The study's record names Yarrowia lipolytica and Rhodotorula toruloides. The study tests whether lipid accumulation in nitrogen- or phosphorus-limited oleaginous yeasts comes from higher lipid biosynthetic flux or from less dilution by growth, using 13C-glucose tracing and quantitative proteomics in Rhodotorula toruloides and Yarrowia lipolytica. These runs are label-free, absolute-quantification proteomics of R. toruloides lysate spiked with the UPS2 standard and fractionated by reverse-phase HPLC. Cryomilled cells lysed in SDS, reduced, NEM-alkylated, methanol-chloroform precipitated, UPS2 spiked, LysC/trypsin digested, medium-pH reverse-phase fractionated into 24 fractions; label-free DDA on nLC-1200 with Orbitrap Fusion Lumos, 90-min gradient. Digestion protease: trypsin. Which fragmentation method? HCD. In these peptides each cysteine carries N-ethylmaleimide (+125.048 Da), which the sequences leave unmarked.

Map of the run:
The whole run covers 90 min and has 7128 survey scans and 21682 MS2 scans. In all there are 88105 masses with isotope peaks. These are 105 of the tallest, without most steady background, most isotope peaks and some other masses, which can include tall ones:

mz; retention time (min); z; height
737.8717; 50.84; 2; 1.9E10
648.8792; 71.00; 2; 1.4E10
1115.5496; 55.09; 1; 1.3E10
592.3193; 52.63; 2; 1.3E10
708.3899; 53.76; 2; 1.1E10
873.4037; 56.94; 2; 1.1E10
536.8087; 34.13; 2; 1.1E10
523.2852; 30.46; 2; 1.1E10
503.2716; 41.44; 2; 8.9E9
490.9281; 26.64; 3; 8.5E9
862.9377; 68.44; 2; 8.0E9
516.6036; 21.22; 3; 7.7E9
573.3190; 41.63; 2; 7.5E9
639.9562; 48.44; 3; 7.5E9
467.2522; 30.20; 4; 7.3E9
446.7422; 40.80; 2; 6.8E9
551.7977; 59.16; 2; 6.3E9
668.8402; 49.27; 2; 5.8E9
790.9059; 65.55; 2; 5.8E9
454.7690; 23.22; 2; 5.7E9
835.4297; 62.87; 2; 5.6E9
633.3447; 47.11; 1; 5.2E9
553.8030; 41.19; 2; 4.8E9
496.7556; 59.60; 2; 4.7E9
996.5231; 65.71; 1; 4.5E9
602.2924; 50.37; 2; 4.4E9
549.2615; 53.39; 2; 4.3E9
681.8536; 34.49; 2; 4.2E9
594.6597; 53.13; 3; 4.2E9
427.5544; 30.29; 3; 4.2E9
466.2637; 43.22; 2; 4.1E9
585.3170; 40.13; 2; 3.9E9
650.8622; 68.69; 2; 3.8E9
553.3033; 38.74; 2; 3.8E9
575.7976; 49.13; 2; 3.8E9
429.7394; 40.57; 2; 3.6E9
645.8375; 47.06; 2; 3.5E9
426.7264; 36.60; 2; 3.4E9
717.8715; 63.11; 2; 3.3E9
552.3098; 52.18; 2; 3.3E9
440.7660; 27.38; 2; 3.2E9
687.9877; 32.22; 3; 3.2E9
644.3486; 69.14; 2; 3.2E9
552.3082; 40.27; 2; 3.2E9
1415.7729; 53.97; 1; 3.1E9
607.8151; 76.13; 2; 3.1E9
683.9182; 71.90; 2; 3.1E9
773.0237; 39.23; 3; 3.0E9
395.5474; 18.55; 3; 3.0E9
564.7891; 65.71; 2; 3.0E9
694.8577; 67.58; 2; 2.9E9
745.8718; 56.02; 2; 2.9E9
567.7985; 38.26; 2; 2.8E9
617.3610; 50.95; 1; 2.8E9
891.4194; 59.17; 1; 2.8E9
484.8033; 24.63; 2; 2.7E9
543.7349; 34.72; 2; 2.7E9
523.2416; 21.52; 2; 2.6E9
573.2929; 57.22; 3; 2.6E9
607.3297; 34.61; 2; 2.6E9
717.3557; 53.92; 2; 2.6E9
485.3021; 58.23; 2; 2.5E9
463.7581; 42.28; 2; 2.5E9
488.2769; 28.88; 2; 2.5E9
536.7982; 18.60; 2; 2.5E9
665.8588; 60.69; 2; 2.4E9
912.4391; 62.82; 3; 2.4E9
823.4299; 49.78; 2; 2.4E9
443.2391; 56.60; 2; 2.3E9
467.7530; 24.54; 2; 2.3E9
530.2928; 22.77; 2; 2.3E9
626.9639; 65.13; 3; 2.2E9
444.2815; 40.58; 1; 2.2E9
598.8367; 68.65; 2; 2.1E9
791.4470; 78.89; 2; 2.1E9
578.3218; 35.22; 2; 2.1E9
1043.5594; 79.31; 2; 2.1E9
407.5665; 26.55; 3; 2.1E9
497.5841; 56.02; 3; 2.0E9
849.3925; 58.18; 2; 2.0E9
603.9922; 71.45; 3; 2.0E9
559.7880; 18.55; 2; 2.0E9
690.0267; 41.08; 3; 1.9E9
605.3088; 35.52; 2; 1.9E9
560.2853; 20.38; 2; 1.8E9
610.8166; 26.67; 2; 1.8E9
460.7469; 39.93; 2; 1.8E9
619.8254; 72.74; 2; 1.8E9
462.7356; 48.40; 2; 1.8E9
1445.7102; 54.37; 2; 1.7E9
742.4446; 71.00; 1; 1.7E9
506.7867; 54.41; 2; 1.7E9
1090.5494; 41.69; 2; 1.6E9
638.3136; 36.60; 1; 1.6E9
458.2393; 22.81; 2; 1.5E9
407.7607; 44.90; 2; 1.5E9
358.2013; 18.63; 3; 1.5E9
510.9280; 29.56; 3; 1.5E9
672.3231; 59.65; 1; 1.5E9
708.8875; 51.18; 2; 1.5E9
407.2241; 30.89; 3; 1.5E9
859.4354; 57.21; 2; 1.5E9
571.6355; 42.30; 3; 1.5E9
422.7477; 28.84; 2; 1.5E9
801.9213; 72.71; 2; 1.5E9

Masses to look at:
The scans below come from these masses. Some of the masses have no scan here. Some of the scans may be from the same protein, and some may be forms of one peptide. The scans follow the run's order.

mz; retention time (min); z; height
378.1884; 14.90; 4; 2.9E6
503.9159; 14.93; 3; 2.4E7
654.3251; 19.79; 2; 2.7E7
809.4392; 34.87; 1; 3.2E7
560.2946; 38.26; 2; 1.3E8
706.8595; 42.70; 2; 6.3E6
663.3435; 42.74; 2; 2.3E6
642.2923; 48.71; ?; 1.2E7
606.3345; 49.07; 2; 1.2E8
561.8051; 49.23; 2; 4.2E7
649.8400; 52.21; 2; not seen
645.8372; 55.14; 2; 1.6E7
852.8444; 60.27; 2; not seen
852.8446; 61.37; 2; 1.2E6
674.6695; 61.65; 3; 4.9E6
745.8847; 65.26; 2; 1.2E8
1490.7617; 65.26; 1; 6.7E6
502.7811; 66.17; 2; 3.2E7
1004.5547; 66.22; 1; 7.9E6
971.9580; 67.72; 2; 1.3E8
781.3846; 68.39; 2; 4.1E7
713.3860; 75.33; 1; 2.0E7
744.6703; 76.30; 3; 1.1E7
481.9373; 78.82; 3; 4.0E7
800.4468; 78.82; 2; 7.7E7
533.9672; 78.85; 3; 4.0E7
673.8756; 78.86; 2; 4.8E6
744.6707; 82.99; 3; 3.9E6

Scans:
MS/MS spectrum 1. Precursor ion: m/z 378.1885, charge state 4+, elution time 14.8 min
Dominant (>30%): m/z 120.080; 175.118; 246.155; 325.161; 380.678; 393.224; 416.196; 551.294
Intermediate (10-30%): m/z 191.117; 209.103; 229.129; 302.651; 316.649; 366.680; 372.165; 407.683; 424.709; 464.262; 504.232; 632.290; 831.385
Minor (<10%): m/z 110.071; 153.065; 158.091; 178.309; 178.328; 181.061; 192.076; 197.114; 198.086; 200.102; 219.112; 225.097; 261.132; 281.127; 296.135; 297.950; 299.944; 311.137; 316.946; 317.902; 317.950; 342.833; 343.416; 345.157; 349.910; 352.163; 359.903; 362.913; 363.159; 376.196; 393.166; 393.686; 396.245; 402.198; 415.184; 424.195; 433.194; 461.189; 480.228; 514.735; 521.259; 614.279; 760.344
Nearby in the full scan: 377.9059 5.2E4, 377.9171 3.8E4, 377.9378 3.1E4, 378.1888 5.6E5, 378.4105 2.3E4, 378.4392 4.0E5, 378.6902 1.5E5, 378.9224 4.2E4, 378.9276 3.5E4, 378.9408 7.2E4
Ion assignments: y1 +R (175.12), y2 +A (246.16), y3 +F (393.22), y3++ (197.11), y4 +A (464.26), y5 +S (551.29), b2 +AH (209.10), b3 +S (296.14), b4 +H (433.19), b5 +A (504.23), b6 +Q (632.29), b6++ (316.65), b7 +Q (760.34), b7++ (380.68), b8 +A (831.39), b8++ (416.20), b9++ +Q (480.23), y1-NH3 (158.09), y2-NH3 (229.13), y3-NH3 (376.20), b4-H2O (415.18), b6-H2O (614.28), b7-NH3++ (372.17), b8-NH3++ (407.68), b10-H2O++ (514.74), int AF-CO (191.12), int AQ (200.10), int AF (219.11), int HS (225.10), int SHAQ (424.20), H immonium (110.07), F immonium (120.08)
Peptide call: AHSHAQQAQSAFAR
ID confidence: confident, 99%
From: quinol--cytochrome-c reductase (RHTO0S_01e16226g, A0A061AGC8)

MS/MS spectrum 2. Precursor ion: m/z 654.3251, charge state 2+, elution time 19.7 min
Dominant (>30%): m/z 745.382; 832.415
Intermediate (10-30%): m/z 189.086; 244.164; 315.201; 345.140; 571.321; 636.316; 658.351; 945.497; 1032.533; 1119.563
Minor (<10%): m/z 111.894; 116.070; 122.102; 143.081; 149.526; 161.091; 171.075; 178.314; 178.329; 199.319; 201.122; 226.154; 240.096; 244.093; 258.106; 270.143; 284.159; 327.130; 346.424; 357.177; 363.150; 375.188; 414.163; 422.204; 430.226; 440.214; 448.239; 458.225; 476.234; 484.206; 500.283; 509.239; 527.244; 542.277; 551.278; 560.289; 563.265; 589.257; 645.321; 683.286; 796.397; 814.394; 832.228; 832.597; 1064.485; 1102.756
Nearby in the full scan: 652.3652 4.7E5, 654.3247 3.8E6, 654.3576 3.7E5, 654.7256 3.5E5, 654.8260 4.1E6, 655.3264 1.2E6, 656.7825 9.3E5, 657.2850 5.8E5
Ion assignments: y2 +PK (244.16), y3 +A (315.20), y5 +GQ (500.28), y6 +A (571.32), y7 +S (658.35), y8 +S (745.38), y9 +S (832.42), y10 +L (945.50), y11 +S (1032.53), y12 +S (1119.56), y12++ (560.29), b2 +TS (189.09), b4 +SS (363.15), b5 +L (476.23), b6 +S (563.27), b12 (1064.49), y2-H2O (226.15), y12-H2O++ (551.28), b2-H2O (171.08), b3-H2O (258.11), b4-H2O (345.14), b5-H2O (458.23), a2 (161.09), a5 (448.24), parent-H2O++ (645.32), int SL (201.12), int SSSL (375.19)
Peptide call: TSSSLSSSAGQAPK
ID confidence: confident, 99%
From: Uncharacterized protein (FGENESH: predicted gene_5.26, A0A0K3CDJ0)

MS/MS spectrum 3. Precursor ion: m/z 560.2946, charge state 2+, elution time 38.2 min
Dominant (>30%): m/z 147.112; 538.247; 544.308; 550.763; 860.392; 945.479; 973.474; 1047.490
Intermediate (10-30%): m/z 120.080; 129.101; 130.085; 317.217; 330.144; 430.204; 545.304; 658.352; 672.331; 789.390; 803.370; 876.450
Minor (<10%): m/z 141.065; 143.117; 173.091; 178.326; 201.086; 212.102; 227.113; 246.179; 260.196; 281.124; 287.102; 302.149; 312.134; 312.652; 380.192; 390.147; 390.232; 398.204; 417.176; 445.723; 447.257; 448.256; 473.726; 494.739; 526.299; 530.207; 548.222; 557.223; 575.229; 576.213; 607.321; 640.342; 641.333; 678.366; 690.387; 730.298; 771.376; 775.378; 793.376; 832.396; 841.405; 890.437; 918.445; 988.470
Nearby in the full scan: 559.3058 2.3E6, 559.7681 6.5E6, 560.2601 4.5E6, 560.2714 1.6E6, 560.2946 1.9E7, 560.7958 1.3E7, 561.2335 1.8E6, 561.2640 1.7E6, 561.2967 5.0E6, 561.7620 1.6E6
Ion assignments: y1 +K (147.11), y2 +I (260.20), y3 +G (317.22), y4 +M (448.26), y6 +EL (690.39), y8 +AD (876.45), b4 (430.20), b6 +EL (672.33), b7 +M (803.37), b8 +G (860.39), b9 +I (973.47), y1-H2O (129.10), y1-NH3 (130.09), y5-NH3 (544.31), b2-NH3 (227.11), a7 (775.38), a8 (832.40), a9 (945.48)
Peptide call: SRADELMGIK
ID confidence: confident, 99%
From: Uncharacterized protein (FGENESH: predicted gene_5.26, A0A0K3CDJ0)

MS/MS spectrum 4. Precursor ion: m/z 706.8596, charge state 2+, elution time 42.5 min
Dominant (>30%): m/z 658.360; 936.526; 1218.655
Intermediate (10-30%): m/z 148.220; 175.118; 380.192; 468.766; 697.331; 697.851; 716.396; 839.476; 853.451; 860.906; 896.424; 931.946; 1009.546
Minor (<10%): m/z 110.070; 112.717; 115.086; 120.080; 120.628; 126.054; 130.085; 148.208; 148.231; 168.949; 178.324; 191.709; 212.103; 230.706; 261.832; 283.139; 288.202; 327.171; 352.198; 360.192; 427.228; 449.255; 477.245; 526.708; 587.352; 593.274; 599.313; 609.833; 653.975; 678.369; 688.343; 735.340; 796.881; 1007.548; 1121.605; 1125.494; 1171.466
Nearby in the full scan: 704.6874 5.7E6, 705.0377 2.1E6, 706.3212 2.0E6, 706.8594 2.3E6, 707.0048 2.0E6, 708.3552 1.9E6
Ion assignments: y1 +R (175.12), y2 +L (288.20), y5 +AVE (587.35), y6 +E (716.40), y7 +H (853.45), y7++ (427.23), y9 +GV (1009.55), y11++ +ST (599.31), b8 (697.33), parent-H2O++ (697.85), H immonium (110.07)
Peptide call: SGASTGVHEAVELR
ID confidence: confident, 99%
From: phosphopyruvate hydratase (AAT19DRAFT_9037, A0A2T0AIZ8)

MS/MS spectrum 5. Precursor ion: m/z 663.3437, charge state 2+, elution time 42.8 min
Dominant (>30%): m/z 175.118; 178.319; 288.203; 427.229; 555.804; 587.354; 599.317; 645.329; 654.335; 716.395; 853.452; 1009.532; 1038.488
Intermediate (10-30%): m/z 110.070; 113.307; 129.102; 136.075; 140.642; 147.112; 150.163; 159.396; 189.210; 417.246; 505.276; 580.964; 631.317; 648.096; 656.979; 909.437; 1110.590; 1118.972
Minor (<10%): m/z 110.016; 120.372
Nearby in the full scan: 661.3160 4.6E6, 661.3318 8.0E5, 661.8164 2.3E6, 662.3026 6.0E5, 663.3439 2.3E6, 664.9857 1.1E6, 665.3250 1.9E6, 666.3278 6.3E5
Against scan 4, this peptide measures about 87.03 Da lighter. The peaks in common include that scan's y1, y2, y5, y6, y7, y7++, y9 and y11++.
Ion assignments: y1 +R (175.12), y2 +L (288.20), y3 +E (417.25), y5 +AV (587.35), y6 +E (716.40), y7 +H (853.45), y7++ (427.23), y9 +GV (1009.53), y9++ (505.28), y10 +T (1110.59), y10++ (555.80), y11++ +S (599.32), b10 (909.44), b11 +E (1038.49), parent-H2O++ (654.34), H immonium (110.07)
Peptide call: GASTGVHEAVELR
ID confidence: confident, 99%
From: phosphopyruvate hydratase (AAT19DRAFT_9037, A0A2T0AIZ8)

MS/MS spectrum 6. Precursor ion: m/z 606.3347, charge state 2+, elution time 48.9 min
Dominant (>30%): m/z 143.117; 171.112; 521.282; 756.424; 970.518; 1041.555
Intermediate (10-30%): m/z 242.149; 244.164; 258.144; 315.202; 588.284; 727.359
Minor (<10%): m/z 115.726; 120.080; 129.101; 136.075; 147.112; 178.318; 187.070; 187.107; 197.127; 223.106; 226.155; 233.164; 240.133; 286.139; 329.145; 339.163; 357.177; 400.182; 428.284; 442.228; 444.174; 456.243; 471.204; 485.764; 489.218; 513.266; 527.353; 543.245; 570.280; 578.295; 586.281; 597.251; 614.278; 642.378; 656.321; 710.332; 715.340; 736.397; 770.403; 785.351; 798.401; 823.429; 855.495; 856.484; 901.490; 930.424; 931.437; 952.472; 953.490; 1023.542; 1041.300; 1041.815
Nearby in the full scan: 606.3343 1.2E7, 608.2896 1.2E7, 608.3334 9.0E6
Ion assignments: y1 +K (147.11), y2 +P (244.16), y3 +A (315.20), y4 +I (428.28), y5 +V (527.35), y6 +D (642.38), y7 +N (756.42), y8 +V (855.50), y9 +N[+0.9840] (970.52), y9++ (485.76), y10 +A (1041.56), y10++ (521.28), b2 +AV (171.11), b3 +A (242.15), b4 +N[+0.9840] (357.18), b5 +V (456.24), b6 +N (570.28), y1-H2O (129.10), y2-H2O (226.16), y9-NH3 (953.49), y10-H2O (1023.54), b4-H2O (339.16), a2 (143.12), int AN[+0.9840] (187.07), int VAN[+0.9840] (286.14), int N[+0.9840]VN (329.15), int AN[+0.9840]VN (400.18), int NDVI (442.23), int N[+0.9840]VND (444.17)
Peptide call: AVAN[+0.9840]VNDVIAPK
ID confidence: confident, 99%
From: phosphopyruvate hydratase (AAT19DRAFT_9037, A0A2T0AIZ8)

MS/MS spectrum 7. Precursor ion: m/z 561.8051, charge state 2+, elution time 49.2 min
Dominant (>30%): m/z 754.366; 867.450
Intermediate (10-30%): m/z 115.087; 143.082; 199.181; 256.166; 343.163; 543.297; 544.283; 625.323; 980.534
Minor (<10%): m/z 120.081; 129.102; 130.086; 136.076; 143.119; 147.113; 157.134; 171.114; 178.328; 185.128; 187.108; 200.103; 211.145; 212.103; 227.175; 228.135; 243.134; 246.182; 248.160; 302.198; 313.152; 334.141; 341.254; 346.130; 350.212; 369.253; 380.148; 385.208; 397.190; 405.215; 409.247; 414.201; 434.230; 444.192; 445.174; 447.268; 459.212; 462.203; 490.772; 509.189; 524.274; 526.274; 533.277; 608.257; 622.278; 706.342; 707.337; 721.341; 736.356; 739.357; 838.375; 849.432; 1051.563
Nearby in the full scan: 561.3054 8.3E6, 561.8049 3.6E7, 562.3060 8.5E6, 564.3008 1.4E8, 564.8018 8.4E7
Ion assignments: y1 +K (147.11), y2 +V (246.18), y3 +Y (409.25), y4 +D (524.27), y5 +T (625.32), y6 +E (754.37), y7 +L (867.45), y7++ (434.23), y8 +I (980.53), y8++ (490.77), y9 +A (1051.56), b2 +AA (143.08), b3 +I (256.17), b4 +L (369.25), y1-H2O (129.10), y1-NH3 (130.09), y6-H2O (736.36), y7-H2O (849.43), a2 (115.09), a4 (341.25), int AI-CO (157.13), int AI (185.13), int IL-CO (199.18), int IL (227.18), int LE (243.13), int TDY (380.15), int LETD (459.21), int ETDY (509.19), Y immonium (136.08)
Peptide call: AAILETDYVK
ID confidence: confident, 99%
From: DNA topoisomerase I (RHTO0S_06e06898g, A0A061B2D8)

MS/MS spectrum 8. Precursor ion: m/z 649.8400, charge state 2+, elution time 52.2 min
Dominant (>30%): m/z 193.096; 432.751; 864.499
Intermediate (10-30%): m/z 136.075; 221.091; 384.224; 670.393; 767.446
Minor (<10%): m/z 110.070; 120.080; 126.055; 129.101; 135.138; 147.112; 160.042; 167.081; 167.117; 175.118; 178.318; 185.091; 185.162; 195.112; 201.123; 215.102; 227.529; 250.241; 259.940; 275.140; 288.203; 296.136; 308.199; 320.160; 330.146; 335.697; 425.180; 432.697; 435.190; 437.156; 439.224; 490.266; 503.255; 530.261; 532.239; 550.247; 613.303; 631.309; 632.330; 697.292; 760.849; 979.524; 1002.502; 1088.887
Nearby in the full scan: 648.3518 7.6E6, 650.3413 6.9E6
Ion assignments: y1 +R (175.12), y2 +I (288.20), y6 (670.39), y6++ (335.70), y7 +P (767.45), y7++ (384.22), y8 +P (864.50), y8++ (432.75), y9 +D (979.52), y9++ (490.27), b2 +GY (221.09), b3 +V (320.16), b4 +D (435.19), b5 +P (532.24), a2 (193.10), int PP-CO (167.12), int PP (195.11), int VD (215.10), Y immonium (136.08)
Peptide call: GYVDPPPGVEIR
ID confidence: confident, 99%
From: quinol--cytochrome-c reductase (RHTO0S_01e16226g, A0A061AGC8)

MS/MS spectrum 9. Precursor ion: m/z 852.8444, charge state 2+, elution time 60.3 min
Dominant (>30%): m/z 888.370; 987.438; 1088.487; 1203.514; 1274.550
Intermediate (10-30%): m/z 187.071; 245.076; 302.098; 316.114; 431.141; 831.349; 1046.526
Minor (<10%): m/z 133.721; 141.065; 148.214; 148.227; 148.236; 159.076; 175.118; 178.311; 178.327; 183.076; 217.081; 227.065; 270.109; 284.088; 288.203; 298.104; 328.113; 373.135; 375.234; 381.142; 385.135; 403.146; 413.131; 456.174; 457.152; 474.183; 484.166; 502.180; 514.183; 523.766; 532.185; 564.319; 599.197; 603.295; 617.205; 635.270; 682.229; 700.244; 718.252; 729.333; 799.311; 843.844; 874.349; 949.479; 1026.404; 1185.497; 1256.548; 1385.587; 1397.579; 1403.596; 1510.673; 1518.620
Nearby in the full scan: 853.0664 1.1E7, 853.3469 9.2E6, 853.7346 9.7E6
Ion assignments: y1 +R (175.12), y2 +L (288.20), y3 +S (375.23), y4 +C (603.30), y5 +C (831.35), y6 +G (888.37), y7 +V (987.44), y8 +T (1088.49), y9 +D (1203.51), y10 +A (1274.55), y11 +E (1403.60), y12 +D (1518.62), b2 +GE (187.07), b3 +D (302.10), b4 +E (431.14), b5 +A (502.18), b6 +D (617.21), b7 +T (718.25), b9 +VG (874.35), y9-H2O (1185.50), y10-H2O (1256.55), y11-H2O (1385.59), b3-H2O (284.09), b4-H2O (413.13), b5-H2O (484.17), b6-H2O (599.20), b7-H2O (700.24), b8-H2O (799.31), a2 (159.08), a4 (403.15), a5 (474.18), parent-H2O++ (843.84), int DT (217.08), int ED-H2O (227.07), int ED (245.08), int DEA-H2O (298.10), int DEA (316.11)
Peptide call: GEDEADTVGCCSLR
ID confidence: confident, 99%
From: DNA topoisomerase I (RHTO0S_06e06898g, A0A061B2D8)

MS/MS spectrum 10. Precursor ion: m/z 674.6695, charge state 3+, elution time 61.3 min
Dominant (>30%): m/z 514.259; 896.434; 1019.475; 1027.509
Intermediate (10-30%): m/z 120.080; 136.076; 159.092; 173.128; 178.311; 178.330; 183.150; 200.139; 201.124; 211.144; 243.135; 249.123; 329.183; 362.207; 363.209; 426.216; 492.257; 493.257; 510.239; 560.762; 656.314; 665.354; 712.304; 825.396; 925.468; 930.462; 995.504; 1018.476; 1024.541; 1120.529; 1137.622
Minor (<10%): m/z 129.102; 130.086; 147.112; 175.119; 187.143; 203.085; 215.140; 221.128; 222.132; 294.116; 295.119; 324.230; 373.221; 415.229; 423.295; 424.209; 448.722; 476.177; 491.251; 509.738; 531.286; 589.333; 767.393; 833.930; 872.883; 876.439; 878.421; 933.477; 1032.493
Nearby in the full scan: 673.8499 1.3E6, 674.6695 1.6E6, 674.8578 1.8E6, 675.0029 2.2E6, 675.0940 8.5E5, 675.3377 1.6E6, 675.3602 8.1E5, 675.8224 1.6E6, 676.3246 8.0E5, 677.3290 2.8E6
Ion assignments: y1 +R (175.12), y5 (589.33), y8 +PED (930.46), y9 +P (1027.51), y9++ (514.26), b8 (825.40), b9 +A (896.43), b9++ (448.72), b10 +V (995.50), b9-H2O (878.42)
Peptide call: EHLGSMGIAVPPEDTAELR
ID confidence: fairly confident, 90%
From: Uncharacterized protein (FGENESH: predicted gene_5.26, A0A0K3CDJ0)

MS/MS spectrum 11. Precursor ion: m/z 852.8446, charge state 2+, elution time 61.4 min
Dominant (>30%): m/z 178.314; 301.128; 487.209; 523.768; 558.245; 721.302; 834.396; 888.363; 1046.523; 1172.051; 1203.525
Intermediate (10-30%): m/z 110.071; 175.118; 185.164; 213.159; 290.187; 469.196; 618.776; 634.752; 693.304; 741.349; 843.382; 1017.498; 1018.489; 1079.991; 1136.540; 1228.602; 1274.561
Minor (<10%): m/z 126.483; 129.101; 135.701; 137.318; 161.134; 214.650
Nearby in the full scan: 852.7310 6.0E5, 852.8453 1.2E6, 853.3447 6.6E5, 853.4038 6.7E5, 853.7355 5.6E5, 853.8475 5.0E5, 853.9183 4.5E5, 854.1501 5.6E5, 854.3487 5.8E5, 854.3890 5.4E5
Same precursor as scan 9. Recurring here: scan 9's y1, y6, y9 and y10.
Ion assignments: y1 +R (175.12), y6 (888.36), y9 +DTV (1203.53), y10 +A (1274.56), y11-H2O++ (693.30)
Peptide call: GEDEADTVGCCSLR
ID confidence: fairly confident, 90%
From: DNA topoisomerase I (RHTO0S_06e06898g, A0A061B2D8)

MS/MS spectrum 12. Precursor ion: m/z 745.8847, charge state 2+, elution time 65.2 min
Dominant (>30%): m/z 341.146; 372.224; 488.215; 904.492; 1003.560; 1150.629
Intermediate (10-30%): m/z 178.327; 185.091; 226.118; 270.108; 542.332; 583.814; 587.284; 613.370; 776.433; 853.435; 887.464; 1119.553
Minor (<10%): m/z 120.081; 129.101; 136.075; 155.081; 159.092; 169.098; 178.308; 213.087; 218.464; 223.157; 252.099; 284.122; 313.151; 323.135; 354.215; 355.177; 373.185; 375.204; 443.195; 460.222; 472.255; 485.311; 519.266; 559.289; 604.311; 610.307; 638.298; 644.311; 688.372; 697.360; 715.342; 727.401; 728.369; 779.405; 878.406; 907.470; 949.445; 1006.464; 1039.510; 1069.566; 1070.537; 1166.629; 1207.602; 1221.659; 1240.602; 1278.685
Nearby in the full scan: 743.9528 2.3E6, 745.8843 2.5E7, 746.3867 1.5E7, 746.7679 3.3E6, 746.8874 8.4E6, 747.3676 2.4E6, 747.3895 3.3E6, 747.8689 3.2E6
Ion assignments: y4 (372.22), y5 +I (485.31), y6 +G (542.33), y7 +A (613.37), y8 +Y (776.43), y9 +Q (904.49), y10 +V (1003.56), y11 +F (1150.63), y12 +A (1221.66), y13 +G (1278.69), y14++ +P (688.37), b2 +DP (213.09), b3 +G (270.11), b4 +A (341.15), b5 +F (488.22), b6 +V (587.28), b7 +Q (715.34), b8 +Y (878.41), b9 +A (949.45), b10 +G (1006.46), b11 +I (1119.55), y1-H2O (129.10), y4-H2O (354.22), y9-NH3 (887.46), b3-H2O (252.10), b4-H2O (323.14), a2 (185.09), a4 (313.15), a5 (460.22), a6 (559.29), int PG (155.08), int PGA (226.12), int PGAF (373.19), int FVQ (375.20), int PGAFV (472.26), F immonium (120.08), Y immonium (136.08)
Peptide call: DPGAFVQYAGIPGAK
ID confidence: confident, 99%
From: Amino acid transporter (FGENESH: predicted gene_11.325, A0A0K3CLZ8)

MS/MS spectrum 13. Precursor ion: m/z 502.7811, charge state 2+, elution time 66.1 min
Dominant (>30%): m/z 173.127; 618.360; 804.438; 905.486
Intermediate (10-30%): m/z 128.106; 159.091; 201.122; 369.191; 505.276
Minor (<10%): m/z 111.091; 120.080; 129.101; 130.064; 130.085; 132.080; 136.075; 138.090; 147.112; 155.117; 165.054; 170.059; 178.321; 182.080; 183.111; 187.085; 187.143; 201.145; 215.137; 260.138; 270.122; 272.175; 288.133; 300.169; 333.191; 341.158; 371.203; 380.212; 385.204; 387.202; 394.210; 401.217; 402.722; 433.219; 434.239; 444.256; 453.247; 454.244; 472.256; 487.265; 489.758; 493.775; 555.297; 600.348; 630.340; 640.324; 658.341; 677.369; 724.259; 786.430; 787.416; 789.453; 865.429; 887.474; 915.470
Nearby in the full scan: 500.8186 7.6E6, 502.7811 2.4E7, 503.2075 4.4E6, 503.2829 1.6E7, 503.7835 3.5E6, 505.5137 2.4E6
Ion assignments: y1 +K (147.11), y2 +W (333.19), y3 +T (434.24), y4 +A (505.28), y5 +L (618.36), y6 +W (804.44), y6++ (402.72), y7 +T (905.49), y7++ (453.25), b2 +VT (201.12), b3 +W (387.20), y1-H2O (129.10), y1-NH3 (130.09), y4-H2O (487.27), y5-H2O (600.35), y6-H2O (786.43), y6-NH3 (787.42), y6-NH3++ (394.21), y7-H2O (887.47), b2-H2O (183.11), b3-H2O (369.19), a2 (173.13), parent-H2O++ (493.78), int TW-CO (260.14), int TW-H2O (270.12), int WL-CO (272.18), int TW (288.13), int WL (300.17), int TWL (401.22), int TWLA (472.26), W immonium (159.09)
Peptide call: VTWLATWK
ID confidence: confident, 99%
From: DNA topoisomerase I (RHTO0S_06e06898g, A0A061B2D8)

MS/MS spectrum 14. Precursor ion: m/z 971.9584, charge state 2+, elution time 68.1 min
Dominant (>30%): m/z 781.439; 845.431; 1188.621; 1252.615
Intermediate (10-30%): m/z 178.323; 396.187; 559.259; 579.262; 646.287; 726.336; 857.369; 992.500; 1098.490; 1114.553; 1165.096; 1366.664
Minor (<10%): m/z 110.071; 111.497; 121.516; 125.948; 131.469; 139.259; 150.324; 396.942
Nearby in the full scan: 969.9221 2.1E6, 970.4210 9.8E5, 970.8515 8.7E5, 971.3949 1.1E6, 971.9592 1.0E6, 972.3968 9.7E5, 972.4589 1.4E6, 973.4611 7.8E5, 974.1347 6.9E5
Ion assignments: y9 (845.43), y10 +F (992.50), y12 +PY (1252.62), y13 +N (1366.66), b9 (1098.49), y12-CH4SO (1188.62), b4-H2O (396.19)
Peptide call: EGLNYNPYFPGGAIGM[+15.9949]AR
ID confidence: tentative, 60%
Other contenders: anything else (tentative, 40%)
From: quinol--cytochrome-c reductase (RHTO0S_01e16226g, A0A061AGC8), if the peptide is right

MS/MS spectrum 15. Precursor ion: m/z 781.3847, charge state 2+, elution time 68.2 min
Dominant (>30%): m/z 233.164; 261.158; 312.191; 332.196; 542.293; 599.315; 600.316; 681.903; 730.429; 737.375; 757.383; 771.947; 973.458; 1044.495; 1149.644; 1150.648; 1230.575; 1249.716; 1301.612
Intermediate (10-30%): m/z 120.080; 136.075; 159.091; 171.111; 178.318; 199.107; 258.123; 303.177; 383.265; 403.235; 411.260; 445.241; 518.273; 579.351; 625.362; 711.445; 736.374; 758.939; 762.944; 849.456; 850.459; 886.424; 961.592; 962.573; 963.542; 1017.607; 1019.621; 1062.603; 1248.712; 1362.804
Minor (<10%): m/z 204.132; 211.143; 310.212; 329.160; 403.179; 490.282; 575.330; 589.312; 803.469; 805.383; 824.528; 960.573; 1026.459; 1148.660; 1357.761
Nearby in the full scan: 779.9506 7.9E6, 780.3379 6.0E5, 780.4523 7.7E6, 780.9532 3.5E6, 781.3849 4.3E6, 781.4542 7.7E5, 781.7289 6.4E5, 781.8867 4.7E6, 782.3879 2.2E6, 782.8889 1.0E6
Ion assignments: y2 +QR (303.18), y6 (757.38), y7 +E (886.42), y8 +S (973.46), y9 +A (1044.50), y10 +W (1230.58), y11 +A (1301.61), b2 +FL (261.16), b3 +A (332.20), b4 +W (518.27), b5 +A (589.31), b7 +SE (805.38), a2 (233.16), a4 (490.28), int AWA (329.16), F immonium (120.08), W immonium (159.09)
Peptide call: FLAWASEPELDQR
ID confidence: confident, 99%
From: quinol--cytochrome-c reductase (RHTO0S_01e16226g, A0A061AGC8)

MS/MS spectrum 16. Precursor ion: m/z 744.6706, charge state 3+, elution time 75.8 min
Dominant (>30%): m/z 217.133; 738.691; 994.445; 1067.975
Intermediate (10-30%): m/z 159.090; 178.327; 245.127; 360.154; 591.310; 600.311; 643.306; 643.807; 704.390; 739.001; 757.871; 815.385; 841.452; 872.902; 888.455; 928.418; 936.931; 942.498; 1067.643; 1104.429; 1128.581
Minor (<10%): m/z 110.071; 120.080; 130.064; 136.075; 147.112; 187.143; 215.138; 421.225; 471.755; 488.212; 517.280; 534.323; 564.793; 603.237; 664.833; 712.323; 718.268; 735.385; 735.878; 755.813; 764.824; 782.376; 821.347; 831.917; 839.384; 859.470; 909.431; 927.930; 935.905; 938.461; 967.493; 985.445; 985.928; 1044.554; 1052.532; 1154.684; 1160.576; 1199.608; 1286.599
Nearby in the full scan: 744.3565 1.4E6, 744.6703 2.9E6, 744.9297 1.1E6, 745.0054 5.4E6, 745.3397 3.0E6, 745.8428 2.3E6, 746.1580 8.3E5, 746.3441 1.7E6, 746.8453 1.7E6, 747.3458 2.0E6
Ion assignments: y1 +K (147.11), y5 (591.31), y6 +L (704.39), y7 +H (841.45), y7++ (421.23), y8 +T (942.50), y8++ (471.76), y9 +W (1128.58), y9++ (564.79), y10 +A (1199.61), y10++ (600.31), y11++ +E (664.83), y12++ +W (757.87), y13++ +D (815.39), y14++ +D (872.90), y15++ +Q (936.93), y16++ +D (994.45), y17++ +F (1067.98), y17+++ (712.32), b2 +PF (245.13), b3 +D (360.15), b4 +Q (488.21), b5 +D (603.24), b6 +D (718.27), b9 +WEA (1104.43), b12++ +WTH (764.82), b13++ +L (821.35), b15++ +TQ (935.91), y15-H2O++ (927.93), y15-NH3++ (928.42), y16-H2O++ (985.45), y16-NH3++ (985.93), b12-H2O++ (755.81), a2 (217.13), parent-NH3+++ (739.00), int LT-CO (187.14), int LT (215.14), H immonium (110.07), F immonium (120.08), W immonium (159.09)
Peptide call: PFDQDDWEAWTHLTQNTK
ID confidence: confident, 99%
From: phosphopyruvate hydratase (AAT19DRAFT_9037, A0A2T0AIZ8)

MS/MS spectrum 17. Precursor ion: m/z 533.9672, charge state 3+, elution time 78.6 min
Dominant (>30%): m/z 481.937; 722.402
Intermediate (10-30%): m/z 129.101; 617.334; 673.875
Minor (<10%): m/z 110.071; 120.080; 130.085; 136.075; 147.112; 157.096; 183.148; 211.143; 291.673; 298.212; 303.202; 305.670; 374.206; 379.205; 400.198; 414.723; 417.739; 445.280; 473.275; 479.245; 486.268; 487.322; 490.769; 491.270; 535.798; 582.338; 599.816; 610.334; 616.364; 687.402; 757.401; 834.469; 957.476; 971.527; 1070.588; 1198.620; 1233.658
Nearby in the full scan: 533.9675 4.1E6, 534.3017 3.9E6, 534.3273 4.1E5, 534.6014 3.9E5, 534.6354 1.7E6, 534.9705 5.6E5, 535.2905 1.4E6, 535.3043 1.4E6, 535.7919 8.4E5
Ion assignments: y1 +K (147.11), y3 +GV (303.20), y5 +LA (487.32), y6 +E (616.36), y7 +A (687.40), y8 +F (834.47), y8++ (417.74), y9 +H (971.53), y9++ (486.27), y10 +V (1070.59), y10++ (535.80), y11 +Y (1233.66), y11++ (617.33), y12++ +L (673.88), y13++ +P (722.40), y13+++ (481.94), b2 +GV (157.10), y1-NH3 (130.09), a2 (129.10), int PL-CO (183.15), int PL (211.14), int PLY (374.21), int YVH (400.20), int VPLY (473.28), int PLYVH (610.33), int PLYVHF (757.40), H immonium (110.07), F immonium (120.08), Y immonium (136.08)
Peptide call: GVPLYVHFAELAGVK
ID confidence: confident, 99%
From: phosphopyruvate hydratase (AAT19DRAFT_9037, A0A2T0AIZ8)

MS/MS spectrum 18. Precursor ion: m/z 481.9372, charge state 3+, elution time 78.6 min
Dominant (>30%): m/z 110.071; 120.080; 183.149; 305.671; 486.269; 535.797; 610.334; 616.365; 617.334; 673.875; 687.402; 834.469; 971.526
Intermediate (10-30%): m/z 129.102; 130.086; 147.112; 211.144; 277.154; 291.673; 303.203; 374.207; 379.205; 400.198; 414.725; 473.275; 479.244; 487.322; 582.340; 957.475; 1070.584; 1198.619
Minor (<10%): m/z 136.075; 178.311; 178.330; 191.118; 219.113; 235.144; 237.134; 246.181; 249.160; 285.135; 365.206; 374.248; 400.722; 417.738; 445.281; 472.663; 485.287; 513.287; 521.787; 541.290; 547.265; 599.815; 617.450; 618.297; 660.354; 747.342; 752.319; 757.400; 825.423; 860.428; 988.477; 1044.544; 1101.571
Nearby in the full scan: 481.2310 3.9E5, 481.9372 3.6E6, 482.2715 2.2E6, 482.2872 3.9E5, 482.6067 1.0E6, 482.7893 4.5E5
Against scan 17, this peptide measures about 156.09 Da lighter. The two peak together, so the shorter may have broken off the longer in the ion source. The peaks in common include that scan's y6, y7, y8, y8++, y9, y9++, y11++ and y12++.
Ion assignments: y1 +K (147.11), y2 +V (246.18), y3 +G (303.20), y5 +LA (487.32), y6 +E (616.37), y7 +A (687.40), y8 +F (834.47), y8++ (417.74), y9 +H (971.53), y9++ (486.27), y11++ +YV (617.33), y12++ +L (673.88), b2 +PL (211.14), b3 +Y (374.21), b4 +V (473.28), b5 +H (610.33), b5++ (305.67), b6 +F (757.40), b6++ (379.21), b7++ +A (414.73), b8 +E (957.48), b8++ (479.24), b11 +LAG (1198.62), b11++ (599.82), y1-H2O (129.10), y1-NH3 (130.09), a2 (183.15), a4 (445.28), a5 (582.34), int FA-CO (191.12), int FA (219.11), int VH (237.13), int LY-CO (249.16), int LY (277.15), int HF (285.14), int YVH (400.20), int YVHF (547.27), H immonium (110.07), F immonium (120.08), Y immonium (136.08)
Peptide call: PLYVHFAELAGVK
ID confidence: confident, 99%
From: phosphopyruvate hydratase (AAT19DRAFT_9037, A0A2T0AIZ8)

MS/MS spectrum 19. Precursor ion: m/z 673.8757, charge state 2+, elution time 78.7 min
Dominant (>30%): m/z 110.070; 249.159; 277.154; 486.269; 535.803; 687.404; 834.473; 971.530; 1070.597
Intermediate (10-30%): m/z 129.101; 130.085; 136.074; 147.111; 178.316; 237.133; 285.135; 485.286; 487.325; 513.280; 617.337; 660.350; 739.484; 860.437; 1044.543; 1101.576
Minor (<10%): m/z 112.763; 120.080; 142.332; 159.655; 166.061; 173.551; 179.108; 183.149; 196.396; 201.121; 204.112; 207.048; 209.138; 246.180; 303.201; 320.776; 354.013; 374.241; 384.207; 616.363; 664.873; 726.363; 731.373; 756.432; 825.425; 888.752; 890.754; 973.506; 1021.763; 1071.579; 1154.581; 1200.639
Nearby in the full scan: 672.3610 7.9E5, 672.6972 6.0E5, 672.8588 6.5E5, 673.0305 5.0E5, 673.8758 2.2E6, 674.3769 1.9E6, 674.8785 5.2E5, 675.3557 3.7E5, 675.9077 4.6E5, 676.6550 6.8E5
Relative to scan 18, the neutral mass is about 97.05 Da lighter. Recurring here: scan 18's y3, y5, y6, y7, y8, y9, y9++ and y11++. Moved by the same mass: scan 18's b3 to 277.15 (b2 here), b5 to 513.28 (b4 here), b6 to 660.35 (b5 here), b8 to 860.44 (b7 here), b11 to 1101.58 (b10 here).
Ion assignments: y1 +K (147.11), y2 +V (246.18), y3 +G (303.20), y4 +A (374.24), y5 +L (487.33), y6 +E (616.36), y7 +A (687.40), y8 +F (834.47), y9 +H (971.53), y9++ (486.27), y10 +V (1070.60), y10++ (535.80), y11++ +Y (617.34), b2 +LY (277.15), b4 +VH (513.28), b5 +F (660.35), b7 +AE (860.44), b8 +L (973.51), b9 +A (1044.54), b10 +G (1101.58), b11 +V (1200.64), y1-H2O (129.10), y1-NH3 (130.09), a2 (249.16), a4 (485.29), parent-H2O++ (664.87), int VH-CO (209.14), int VH (237.13), int HF (285.14), H immonium (110.07), F immonium (120.08), Y immonium (136.07)
Peptide call: LYVHFAELAGVK
ID confidence: confident, 99%
From: phosphopyruvate hydratase (AAT19DRAFT_9037, A0A2T0AIZ8)

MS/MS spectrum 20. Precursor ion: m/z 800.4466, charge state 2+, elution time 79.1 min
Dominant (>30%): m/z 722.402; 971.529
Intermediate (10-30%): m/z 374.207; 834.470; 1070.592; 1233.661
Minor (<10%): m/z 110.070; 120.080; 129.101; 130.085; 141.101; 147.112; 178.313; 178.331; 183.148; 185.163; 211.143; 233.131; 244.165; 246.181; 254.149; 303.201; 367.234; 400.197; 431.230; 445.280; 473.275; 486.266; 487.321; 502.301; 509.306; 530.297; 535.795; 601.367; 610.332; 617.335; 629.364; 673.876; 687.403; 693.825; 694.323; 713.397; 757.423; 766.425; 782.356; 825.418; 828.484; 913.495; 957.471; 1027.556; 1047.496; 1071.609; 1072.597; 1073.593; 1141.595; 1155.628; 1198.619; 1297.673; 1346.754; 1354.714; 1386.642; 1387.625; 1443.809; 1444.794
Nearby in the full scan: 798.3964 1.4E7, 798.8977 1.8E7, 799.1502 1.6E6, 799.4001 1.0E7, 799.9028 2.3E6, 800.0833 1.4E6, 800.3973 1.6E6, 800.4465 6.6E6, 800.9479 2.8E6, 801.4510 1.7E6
The same neutral mass as scan 17, at another charge and at about the same time. The peaks in common include scan 17's y8, y9, y9++, y10, y11, y11++, y12++ and y13++.
Ion assignments: y1 +K (147.11), y2 +V (246.18), y3 +G (303.20), y5 +LA (487.32), y7 +AE (687.40), y8 +F (834.47), y9 +H (971.53), y9++ (486.27), y10 +V (1070.59), y11 +Y (1233.66), y11++ (617.34), y12 +L (1346.75), y12++ (673.88), y13 +P (1443.81), y13++ (722.40), b3 +GVP (254.15), b4 +L (367.23), b5 +Y (530.30), b6 +V (629.36), b7 +H (766.43), b8 +F (913.50), b13 (1354.71), y1-NH3 (130.09), y13-H2O++ (713.40), a2 (129.10), a5 (502.30), a6 (601.37), int PL-CO (183.15), int PL (211.14), int PLY (374.21), int YVH (400.20), int VPLY (473.28), int PLYVH (610.33), H immonium (110.07), F immonium (120.08)
Peptide call: GVPLYVHFAELAGVK
ID confidence: confident, 99%
From: phosphopyruvate hydratase (AAT19DRAFT_9037, A0A2T0AIZ8)

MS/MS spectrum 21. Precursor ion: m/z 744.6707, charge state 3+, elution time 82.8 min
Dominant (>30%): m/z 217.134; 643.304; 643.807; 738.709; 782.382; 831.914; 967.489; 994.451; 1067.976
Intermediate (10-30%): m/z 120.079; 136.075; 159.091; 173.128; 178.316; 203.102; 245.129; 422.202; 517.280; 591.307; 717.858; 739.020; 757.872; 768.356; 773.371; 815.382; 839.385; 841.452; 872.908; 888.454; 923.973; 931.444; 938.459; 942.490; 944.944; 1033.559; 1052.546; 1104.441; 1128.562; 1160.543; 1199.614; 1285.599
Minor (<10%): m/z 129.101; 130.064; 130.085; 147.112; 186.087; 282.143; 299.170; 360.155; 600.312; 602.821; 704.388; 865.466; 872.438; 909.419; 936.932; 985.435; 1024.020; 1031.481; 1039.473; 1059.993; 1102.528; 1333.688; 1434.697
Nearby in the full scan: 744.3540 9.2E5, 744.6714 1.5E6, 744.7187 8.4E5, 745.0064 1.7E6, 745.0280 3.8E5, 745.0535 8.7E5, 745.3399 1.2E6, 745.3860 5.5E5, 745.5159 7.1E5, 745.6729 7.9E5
The same precursor as scan 16, but 7 min later. The peaks in common include scan 16's y10, y10++, y12++, y13++, y14++, y15++, y16++ and y17++.
Ion assignments: y1 +K (147.11), y5 (591.31), y6 +L (704.39), y7 +H (841.45), y8 +T (942.49), y9 +W (1128.56), y10 +A (1199.61), y10++ (600.31), y12++ +WE (757.87), y13++ +D (815.38), y14++ +D (872.91), y15++ +Q (936.93), y16++ +D (994.45), y17++ +F (1067.98), b2 +PF (245.13), b3 +D (360.16), b9 (1104.44), y1-H2O (129.10), y1-NH3 (130.09), y16-H2O++ (985.44), a2 (217.13), F immonium (120.08), W immonium (159.09)
Peptide call: PFDQDDWEAWTHLTQNTK
ID confidence: confident, 99%
From: phosphopyruvate hydratase (AAT19DRAFT_9037, A0A2T0AIZ8)

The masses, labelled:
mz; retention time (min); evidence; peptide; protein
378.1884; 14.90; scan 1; AHSHAQQAQSAFAR; quinol--cytochrome-c reductase (A0A061AGC8)
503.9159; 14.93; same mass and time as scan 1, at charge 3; AHSHAQQAQSAFAR; quinol--cytochrome-c reductase (A0A061AGC8)
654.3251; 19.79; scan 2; TSSSLSSSAGQAPK; Uncharacterized protein (A0A0K3CDJ0)
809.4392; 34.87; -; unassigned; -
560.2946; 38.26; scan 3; SRADELMGIK; Uncharacterized protein (A0A0K3CDJ0)
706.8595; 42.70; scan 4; SGASTGVHEAVELR; phosphopyruvate hydratase (A0A2T0AIZ8)
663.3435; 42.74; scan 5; GASTGVHEAVELR; phosphopyruvate hydratase (A0A2T0AIZ8)
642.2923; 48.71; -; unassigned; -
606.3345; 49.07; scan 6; AVAN[+0.9840]VNDVIAPK; phosphopyruvate hydratase (A0A2T0AIZ8)
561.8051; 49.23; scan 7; AAILETDYVK; DNA topoisomerase I (A0A061B2D8)
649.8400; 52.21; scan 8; GYVDPPPGVEIR; quinol--cytochrome-c reductase (A0A061AGC8)
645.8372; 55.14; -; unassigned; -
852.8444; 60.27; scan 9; GEDEADTVGCCSLR; DNA topoisomerase I (A0A061B2D8)
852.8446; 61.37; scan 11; GEDEADTVGCCSLR; DNA topoisomerase I (A0A061B2D8)
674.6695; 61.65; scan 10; EHLGSMGIAVPPEDTAELR; Uncharacterized protein (A0A0K3CDJ0)
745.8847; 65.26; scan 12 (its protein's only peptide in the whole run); DPGAFVQYAGIPGAK; Amino acid transporter (A0A0K3CLZ8) (rests on one peptide)
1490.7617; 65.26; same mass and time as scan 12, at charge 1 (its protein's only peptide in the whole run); DPGAFVQYAGIPGAK; Amino acid transporter (A0A0K3CLZ8) (rests on one peptide)
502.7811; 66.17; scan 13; VTWLATWK; DNA topoisomerase I (A0A061B2D8)
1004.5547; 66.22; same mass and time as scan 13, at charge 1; VTWLATWK; DNA topoisomerase I (A0A061B2D8)
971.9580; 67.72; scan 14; EGLNYNPYFPGGAIGM[+15.9949]AR (uncertain); quinol--cytochrome-c reductase (A0A061AGC8), if the peptide is right
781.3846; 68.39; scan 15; FLAWASEPELDQR; quinol--cytochrome-c reductase (A0A061AGC8)
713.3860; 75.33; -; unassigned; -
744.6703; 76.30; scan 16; PFDQDDWEAWTHLTQNTK; phosphopyruvate hydratase (A0A2T0AIZ8)
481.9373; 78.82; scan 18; PLYVHFAELAGVK; phosphopyruvate hydratase (A0A2T0AIZ8)
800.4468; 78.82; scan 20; GVPLYVHFAELAGVK; phosphopyruvate hydratase (A0A2T0AIZ8)
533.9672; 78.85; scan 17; GVPLYVHFAELAGVK; phosphopyruvate hydratase (A0A2T0AIZ8)
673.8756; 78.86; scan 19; LYVHFAELAGVK; phosphopyruvate hydratase (A0A2T0AIZ8)
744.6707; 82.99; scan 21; PFDQDDWEAWTHLTQNTK; phosphopyruvate hydratase (A0A2T0AIZ8)

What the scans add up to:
- Scans 1, 8 and 15: 3 peptides of quinol--cytochrome-c reductase (RHTO0S_01e16226g, A0A061AGC8). These scans cover residues 21-34, 206-217 and 262-274 of its 315 residues. Scan 14 may belong here too.
- Scans 2, 3 and 10: 3 peptides of Uncharacterized protein (FGENESH: predicted gene_5.26, A0A0K3CDJ0). These scans cover residues 312-330, 398-407 and 470-483 of its 497 residues.
- Scans 4, 5, 6, 16, 17, 18, 19, 20 and 21: 7 peptides of phosphopyruvate hydratase (AAT19DRAFT_9037, A0A2T0AIZ8). These scans cover residues 64-77, 92-103, 154-168 and 324-341 of its 473 residues.
- Scans 7, 9, 11 and 13: 3 peptides of DNA topoisomerase I (RHTO0S_06e06898g, A0A061B2D8). These scans cover residues 332-341, 484-491 and 568-581 of its 907 residues.